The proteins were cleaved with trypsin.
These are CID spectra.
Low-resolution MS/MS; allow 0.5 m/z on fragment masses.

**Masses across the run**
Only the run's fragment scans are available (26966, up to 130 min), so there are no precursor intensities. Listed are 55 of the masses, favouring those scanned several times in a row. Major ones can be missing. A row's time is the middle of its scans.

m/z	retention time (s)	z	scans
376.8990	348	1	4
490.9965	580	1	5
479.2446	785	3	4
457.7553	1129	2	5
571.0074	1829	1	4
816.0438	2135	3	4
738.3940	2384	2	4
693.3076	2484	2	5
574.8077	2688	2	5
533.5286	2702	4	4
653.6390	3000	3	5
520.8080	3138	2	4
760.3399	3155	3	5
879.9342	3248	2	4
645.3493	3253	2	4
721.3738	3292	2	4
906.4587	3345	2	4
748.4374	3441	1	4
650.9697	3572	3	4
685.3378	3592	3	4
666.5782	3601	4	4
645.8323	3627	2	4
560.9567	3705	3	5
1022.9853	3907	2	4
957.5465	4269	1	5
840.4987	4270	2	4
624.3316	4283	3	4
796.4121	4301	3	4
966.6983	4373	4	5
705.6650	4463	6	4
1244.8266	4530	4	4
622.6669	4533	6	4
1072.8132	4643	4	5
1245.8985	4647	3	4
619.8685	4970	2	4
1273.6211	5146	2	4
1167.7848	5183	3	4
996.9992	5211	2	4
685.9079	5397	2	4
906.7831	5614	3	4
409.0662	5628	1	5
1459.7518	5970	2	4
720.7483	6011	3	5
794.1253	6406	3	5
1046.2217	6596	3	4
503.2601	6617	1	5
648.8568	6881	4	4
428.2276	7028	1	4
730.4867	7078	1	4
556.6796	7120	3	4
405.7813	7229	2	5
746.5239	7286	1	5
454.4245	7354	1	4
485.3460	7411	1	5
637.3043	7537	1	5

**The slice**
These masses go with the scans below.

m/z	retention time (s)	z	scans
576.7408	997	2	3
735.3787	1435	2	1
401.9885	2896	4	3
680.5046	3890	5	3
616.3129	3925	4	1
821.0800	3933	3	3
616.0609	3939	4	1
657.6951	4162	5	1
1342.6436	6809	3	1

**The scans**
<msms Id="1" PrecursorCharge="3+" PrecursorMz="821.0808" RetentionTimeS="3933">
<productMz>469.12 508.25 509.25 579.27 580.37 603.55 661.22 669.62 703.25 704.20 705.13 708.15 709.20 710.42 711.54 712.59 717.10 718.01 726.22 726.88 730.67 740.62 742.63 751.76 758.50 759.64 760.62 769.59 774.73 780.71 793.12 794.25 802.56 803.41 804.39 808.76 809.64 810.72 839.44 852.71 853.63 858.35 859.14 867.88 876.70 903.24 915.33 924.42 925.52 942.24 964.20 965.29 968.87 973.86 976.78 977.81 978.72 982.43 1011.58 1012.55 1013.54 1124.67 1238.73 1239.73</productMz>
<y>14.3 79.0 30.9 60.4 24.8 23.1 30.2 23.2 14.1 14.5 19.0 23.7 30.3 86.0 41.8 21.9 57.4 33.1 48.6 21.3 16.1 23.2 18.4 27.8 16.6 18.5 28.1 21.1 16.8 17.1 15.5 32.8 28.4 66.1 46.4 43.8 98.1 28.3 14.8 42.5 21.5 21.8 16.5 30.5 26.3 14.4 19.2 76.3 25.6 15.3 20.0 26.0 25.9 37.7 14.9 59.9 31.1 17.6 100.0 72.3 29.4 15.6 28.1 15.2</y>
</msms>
Call: EEEKLESHLQNLSTLMAPTYK - 0.99
Marked peaks: 508.25 y4; 509.25 y4 isotope; 579.27 y5; 580.37 y5 isotope; 669.62 b11++; 710.42 y6; 711.54 y6 isotope; 726.22 b12++; 740.62 y13++; 769.59 b13++; 808.76 y14++; 852.71 y15++; 876.70 b15++; 924.42 y8; 925.52 y8 isotope; 942.24 b16++; 973.86 y17++; 977.81 b17++; 982.43 b8; 1011.58 y9; 1012.55 y9 isotope; 1124.67 y10; 1238.73 y11; 1239.73 y11 isotope

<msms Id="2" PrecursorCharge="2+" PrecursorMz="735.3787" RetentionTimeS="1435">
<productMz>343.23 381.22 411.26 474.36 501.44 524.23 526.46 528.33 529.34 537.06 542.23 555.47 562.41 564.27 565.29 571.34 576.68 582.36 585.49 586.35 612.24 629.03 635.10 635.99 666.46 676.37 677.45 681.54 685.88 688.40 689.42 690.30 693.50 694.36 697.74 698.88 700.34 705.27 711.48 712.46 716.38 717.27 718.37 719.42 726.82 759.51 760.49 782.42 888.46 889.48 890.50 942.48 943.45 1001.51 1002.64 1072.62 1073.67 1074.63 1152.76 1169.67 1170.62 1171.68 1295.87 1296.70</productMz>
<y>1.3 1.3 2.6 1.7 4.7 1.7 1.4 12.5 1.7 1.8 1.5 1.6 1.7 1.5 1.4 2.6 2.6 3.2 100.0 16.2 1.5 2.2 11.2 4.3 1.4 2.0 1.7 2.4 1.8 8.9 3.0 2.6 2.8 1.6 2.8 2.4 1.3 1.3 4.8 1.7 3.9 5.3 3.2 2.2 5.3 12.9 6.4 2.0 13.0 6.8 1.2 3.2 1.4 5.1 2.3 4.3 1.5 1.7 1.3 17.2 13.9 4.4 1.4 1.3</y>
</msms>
Call: SNVPALEAC(+57.02)PQKR - 0.99
Marked peaks: 501.44 y8++; 528.33 y4; 529.34 y4 isotope; 582.36 b6; 585.49 y10++; 635.10 y11++; 688.40 y5; 689.42 y5 isotope; 693.50 b7-H2O; 711.48 b7; 712.46 b7 isotope; 759.51 y6; 760.49 y6 isotope; 782.42 b8; 888.46 y7; 889.48 y7 isotope; 942.48 b9; 943.45 b9 isotope; 1001.51 y8; 1002.64 y8 isotope; 1072.62 y9; 1073.67 y9 isotope; 1169.67 y10; 1170.62 y10 isotope

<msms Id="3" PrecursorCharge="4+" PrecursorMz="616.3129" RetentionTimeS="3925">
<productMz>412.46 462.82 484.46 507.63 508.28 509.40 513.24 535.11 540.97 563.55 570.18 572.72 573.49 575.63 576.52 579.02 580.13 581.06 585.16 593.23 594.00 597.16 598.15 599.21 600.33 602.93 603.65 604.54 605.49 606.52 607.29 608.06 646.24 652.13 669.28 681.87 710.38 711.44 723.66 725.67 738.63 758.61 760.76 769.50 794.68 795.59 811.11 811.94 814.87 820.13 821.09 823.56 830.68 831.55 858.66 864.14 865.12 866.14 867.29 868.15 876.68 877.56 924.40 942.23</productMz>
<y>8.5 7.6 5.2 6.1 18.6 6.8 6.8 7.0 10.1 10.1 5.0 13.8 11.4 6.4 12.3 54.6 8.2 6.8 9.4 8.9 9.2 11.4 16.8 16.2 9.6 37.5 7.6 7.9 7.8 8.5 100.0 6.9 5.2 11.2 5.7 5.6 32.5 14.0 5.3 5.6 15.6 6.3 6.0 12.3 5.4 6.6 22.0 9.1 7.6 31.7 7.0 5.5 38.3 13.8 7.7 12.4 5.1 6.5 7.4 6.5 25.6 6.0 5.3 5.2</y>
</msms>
Call: EEEKLESHLQNLSTLMAPTYK isolated at M+1 - 0.85; else anything else - 0.15
Marked peaks: 412.46 y7++; 508.28 y4; 509.40 y4 isotope; 710.38 y6; 711.44 y6 isotope; 769.50 b13++; 811.11 b14-H2O++; 820.13 b14++; 823.56 y7; 876.68 b15++; 924.40 y8

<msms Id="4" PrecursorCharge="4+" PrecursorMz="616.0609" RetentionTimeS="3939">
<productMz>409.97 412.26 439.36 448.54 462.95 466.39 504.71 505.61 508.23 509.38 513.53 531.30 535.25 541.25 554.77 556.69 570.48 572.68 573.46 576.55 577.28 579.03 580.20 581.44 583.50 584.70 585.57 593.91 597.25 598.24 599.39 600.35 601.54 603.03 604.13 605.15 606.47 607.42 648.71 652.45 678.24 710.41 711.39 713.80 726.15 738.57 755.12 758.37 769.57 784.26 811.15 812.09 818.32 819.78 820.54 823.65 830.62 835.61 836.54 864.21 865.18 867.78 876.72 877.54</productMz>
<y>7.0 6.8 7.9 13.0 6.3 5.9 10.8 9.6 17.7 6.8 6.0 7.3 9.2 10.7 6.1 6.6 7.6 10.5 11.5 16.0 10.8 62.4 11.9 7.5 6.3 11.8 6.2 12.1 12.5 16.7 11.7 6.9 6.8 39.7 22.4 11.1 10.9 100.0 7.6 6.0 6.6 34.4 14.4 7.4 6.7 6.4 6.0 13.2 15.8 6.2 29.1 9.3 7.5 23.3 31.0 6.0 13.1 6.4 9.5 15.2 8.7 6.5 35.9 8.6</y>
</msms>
The same neutral mass as scan 1, at another charge and at about the same time. The peaks in common include that scan's b13++, b15++, y4, y5 and y6.
Call: EEEKLESHLQNLSTLMAPTYK - 0.90
Marked peaks: 508.23 y4; 509.38 y4 isotope; 579.03 y5; 580.20 y5 isotope; 710.41 y6; 711.39 y6 isotope; 758.37 b6; 769.57 b13++; 876.72 b15++

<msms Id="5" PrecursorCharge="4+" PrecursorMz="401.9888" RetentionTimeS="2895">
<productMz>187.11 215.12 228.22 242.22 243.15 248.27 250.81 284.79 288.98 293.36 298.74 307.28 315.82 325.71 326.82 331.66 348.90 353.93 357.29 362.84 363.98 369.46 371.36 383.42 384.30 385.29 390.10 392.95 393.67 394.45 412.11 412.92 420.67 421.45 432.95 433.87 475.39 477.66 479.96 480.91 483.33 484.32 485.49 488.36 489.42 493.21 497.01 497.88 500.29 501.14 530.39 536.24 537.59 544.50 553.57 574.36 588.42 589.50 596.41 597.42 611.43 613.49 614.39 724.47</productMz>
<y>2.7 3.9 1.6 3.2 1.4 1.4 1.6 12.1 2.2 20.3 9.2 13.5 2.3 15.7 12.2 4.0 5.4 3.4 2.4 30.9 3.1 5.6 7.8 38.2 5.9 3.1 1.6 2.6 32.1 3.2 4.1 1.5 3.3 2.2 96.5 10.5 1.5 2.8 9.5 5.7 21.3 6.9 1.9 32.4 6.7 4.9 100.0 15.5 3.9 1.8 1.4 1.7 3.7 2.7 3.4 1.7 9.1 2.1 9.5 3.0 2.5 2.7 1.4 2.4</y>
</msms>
Call: KRSGAIQVLSSFRR - 0.99
Marked peaks: 307.28 b6++; 383.42 y6++; 432.95 y7++; 483.33 b5-NH3; 484.32 b5-NH3 isotope; 497.01 y8++; 500.29 b5; 501.14 b5 isotope; 553.57 y9++; 596.41 b6-NH3; 597.42 b6-NH3 isotope; 613.49 b6; 614.39 b6 isotope

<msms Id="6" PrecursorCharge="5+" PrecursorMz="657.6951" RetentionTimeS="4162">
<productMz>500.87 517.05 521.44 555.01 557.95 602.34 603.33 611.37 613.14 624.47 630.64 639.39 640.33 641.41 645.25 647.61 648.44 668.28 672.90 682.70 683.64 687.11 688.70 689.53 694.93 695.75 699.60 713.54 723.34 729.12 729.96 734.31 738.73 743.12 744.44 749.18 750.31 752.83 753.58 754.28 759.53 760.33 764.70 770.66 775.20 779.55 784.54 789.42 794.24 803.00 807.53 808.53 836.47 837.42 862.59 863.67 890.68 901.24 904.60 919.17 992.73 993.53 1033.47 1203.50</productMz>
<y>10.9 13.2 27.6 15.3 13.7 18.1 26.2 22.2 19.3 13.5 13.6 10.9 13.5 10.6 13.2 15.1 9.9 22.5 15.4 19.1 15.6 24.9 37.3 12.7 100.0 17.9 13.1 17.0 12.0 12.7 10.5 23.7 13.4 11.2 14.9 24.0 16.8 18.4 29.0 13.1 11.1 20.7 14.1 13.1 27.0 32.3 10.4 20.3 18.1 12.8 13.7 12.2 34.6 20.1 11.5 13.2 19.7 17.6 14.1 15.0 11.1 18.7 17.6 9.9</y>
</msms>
Call: LGYTTGHIWACPPSEGDDYIFHCHPPDQK - 0.70; else anything else - 0.30
Marked peaks: 694.93 y18+++; 743.12 b14++; 807.53 b15++; 836.47 y14++; 901.24 y15++ or b24+++; 1203.50 b11 or y10-H2O

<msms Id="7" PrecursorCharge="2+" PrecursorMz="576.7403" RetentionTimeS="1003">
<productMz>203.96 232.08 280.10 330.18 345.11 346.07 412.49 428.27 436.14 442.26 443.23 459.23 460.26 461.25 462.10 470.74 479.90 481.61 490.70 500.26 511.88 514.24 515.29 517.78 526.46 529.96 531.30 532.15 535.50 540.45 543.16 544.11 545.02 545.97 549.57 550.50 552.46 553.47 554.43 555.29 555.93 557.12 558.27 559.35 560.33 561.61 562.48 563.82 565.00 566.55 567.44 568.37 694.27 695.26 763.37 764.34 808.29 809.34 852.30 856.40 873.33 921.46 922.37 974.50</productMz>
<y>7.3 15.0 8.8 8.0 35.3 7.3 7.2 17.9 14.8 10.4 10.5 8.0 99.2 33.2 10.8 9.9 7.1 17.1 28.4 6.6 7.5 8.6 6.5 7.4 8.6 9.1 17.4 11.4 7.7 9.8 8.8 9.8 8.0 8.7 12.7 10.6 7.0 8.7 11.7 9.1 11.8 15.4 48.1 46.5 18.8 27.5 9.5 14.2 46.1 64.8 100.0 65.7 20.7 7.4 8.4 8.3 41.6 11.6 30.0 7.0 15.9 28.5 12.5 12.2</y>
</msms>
Call: C(+57.02)ALNEERTC(+57.02) - 0.99
Marked peaks: 203.96 a2; 232.08 b2; 280.10 y2; 345.11 b3; 436.14 y3; 459.23 b4; 567.44 precursor-H2O++; 694.27 y5; 695.26 y5 isotope; 808.29 y6; 809.34 y6 isotope; 856.40 b7-NH3; 873.33 b7; 921.46 y7; 922.37 y7 isotope

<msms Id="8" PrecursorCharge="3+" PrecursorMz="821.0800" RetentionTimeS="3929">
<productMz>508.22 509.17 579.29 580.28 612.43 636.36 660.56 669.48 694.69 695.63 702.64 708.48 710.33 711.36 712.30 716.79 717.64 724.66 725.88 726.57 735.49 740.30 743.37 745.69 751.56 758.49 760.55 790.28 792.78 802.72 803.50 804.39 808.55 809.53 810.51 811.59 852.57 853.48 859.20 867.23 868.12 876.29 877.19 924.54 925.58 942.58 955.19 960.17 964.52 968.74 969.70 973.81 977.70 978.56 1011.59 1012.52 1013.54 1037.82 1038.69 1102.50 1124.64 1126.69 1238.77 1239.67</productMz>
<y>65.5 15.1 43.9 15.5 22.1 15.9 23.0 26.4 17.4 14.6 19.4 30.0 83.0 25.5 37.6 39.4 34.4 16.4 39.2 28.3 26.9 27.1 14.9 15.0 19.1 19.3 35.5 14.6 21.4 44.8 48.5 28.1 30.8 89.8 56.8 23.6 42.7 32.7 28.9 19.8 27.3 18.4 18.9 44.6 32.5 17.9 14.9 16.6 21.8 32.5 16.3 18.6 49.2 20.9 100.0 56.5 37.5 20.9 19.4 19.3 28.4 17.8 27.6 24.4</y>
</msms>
Same precursor as scan 1 and at about the same time. The peaks in common include scan 1's y5, y6, y8, y9, y10, y11, y15++ and y17++.
Call: EEEKLESHLQNLSTLMAPTYK - 0.99
Marked peaks: 508.22 y4; 509.17 y4 isotope; 579.29 y5; 580.28 y5 isotope; 612.43 b10++; 669.48 b11++; 710.33 y6; 711.36 y6 isotope; 725.88 b12++; 740.30 y13++ or b6-H2O; 758.49 b6; 852.57 y15++; 924.54 y8; 925.58 y8 isotope; 964.52 b8-H2O or y17-H2O++; 973.81 y17++; 977.70 b17++; 1011.59 y9; 1012.52 y9 isotope; 1037.82 y18++; 1124.64 y10; 1238.77 y11; 1239.67 y11 isotope

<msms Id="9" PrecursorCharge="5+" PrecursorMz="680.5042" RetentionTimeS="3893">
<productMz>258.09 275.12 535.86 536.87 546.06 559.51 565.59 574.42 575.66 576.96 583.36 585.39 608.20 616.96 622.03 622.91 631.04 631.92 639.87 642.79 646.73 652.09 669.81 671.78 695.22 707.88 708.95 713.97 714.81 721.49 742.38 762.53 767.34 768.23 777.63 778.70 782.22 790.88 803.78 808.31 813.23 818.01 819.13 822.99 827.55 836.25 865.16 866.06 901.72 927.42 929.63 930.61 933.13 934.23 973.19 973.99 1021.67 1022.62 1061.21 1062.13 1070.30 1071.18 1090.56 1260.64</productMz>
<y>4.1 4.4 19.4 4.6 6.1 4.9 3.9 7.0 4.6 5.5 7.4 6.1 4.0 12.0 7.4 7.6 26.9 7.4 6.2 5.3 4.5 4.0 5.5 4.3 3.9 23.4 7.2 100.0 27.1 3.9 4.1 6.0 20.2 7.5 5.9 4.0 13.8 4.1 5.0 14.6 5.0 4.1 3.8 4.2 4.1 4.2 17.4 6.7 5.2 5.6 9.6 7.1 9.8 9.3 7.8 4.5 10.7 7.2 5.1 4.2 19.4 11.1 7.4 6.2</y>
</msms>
Call: LGYTTGHIWAC(+57.02)PPSEGDDYIFHC(+57.02)HPPDQK - 0.99
Marked peaks: 275.12 y2; 631.04 b11++; 713.97 y18+++; 767.34 y19+++; 865.16 y14++; 929.63 y15++; 973.19 y16++; 1021.67 y17++; 1070.30 y18++

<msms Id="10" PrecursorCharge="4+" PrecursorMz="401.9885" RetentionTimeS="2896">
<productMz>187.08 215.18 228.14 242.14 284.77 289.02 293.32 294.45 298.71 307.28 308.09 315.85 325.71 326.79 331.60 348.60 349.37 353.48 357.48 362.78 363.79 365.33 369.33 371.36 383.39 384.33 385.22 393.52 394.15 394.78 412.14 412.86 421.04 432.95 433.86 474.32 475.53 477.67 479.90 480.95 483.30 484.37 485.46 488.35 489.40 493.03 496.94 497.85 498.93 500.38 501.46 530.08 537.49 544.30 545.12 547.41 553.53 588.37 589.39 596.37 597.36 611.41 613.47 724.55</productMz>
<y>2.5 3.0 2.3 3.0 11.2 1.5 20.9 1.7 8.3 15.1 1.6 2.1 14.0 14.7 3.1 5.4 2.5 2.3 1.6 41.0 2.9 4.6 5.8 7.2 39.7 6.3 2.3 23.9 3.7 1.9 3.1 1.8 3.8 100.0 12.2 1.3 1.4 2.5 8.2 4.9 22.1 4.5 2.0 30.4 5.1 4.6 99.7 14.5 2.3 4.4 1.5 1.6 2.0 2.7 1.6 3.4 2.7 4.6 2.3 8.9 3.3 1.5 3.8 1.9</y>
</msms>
The same precursor as scan 5 and at about the same time. Recurring here: scan 5's b5, b6, b6++, y6++, y7++, y8++ and y9++.
Call: KRSGAIQVLSSFRR - 0.99
Marked peaks: 307.28 b6++; 326.79 y5++; 383.39 y6++; 432.95 y7++; 483.30 b5-NH3; 484.37 b5-NH3 isotope; 496.94 y8++; 500.38 b5; 501.46 b5 isotope; 553.53 y9++; 596.37 b6-NH3; 597.36 b6-NH3 isotope; 613.47 b6

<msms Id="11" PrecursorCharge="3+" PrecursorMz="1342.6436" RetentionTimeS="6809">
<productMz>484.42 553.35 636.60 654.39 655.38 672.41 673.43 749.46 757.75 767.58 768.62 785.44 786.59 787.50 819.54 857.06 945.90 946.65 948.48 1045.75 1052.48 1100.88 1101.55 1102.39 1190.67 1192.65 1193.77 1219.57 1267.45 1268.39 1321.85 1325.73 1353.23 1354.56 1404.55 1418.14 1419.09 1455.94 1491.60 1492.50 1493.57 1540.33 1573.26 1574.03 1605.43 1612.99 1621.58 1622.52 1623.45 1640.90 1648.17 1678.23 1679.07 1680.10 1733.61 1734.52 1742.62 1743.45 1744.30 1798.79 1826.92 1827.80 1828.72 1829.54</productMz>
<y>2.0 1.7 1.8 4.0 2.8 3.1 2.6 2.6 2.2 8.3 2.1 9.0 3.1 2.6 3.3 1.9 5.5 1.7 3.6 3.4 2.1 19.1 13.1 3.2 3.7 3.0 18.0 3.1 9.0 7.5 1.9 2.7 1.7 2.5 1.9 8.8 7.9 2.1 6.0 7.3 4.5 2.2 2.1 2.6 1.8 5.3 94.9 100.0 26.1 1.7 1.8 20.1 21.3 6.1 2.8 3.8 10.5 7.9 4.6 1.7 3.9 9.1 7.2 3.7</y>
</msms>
Call: LTSAK(+42.01)ELPYFEGDFWPNVLEESIKELEQEEEER - 0.70; else (+42.01)-LTSAKELPYFEGDFWPNVLEESIKELEQEEEER - 0.25
Marked peaks for the leading candidate: 654.39 b6-H2O; 672.41 b6; 767.58 b7-H2O; 768.62 b7-H2O isotope; 785.44 b7; 786.59 b7 isotope; 819.54 y6; 948.48 y7; 1045.75 b9; 1100.88 y18++; 1192.65 b10; 1193.77 y19++; 1267.45 y20++; 1354.56 b23++; 1418.14 y23++; 1621.58 y26++; 1678.23 y27++; 1742.62 y28++; 1826.92 b15; 1827.80 y29++

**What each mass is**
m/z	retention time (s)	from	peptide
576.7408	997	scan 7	C(+57.02)ALNEERTC(+57.02)
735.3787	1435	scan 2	SNVPALEAC(+57.02)PQKR
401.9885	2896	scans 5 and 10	KRSGAIQVLSSFRR
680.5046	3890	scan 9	LGYTTGHIWAC(+57.02)PPSEGDDYIFHC(+57.02)HPPDQK
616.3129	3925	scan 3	EEEKLESHLQNLSTLMAPTYK isolated at M+1
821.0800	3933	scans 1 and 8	EEEKLESHLQNLSTLMAPTYK
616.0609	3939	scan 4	EEEKLESHLQNLSTLMAPTYK
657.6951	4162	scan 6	LGYTTGHIWACPPSEGDDYIFHCHPPDQK (uncertain)
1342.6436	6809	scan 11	LTSAK(+42.01)ELPYFEGDFWPNVLEESIKELEQEEEER (site uncertain)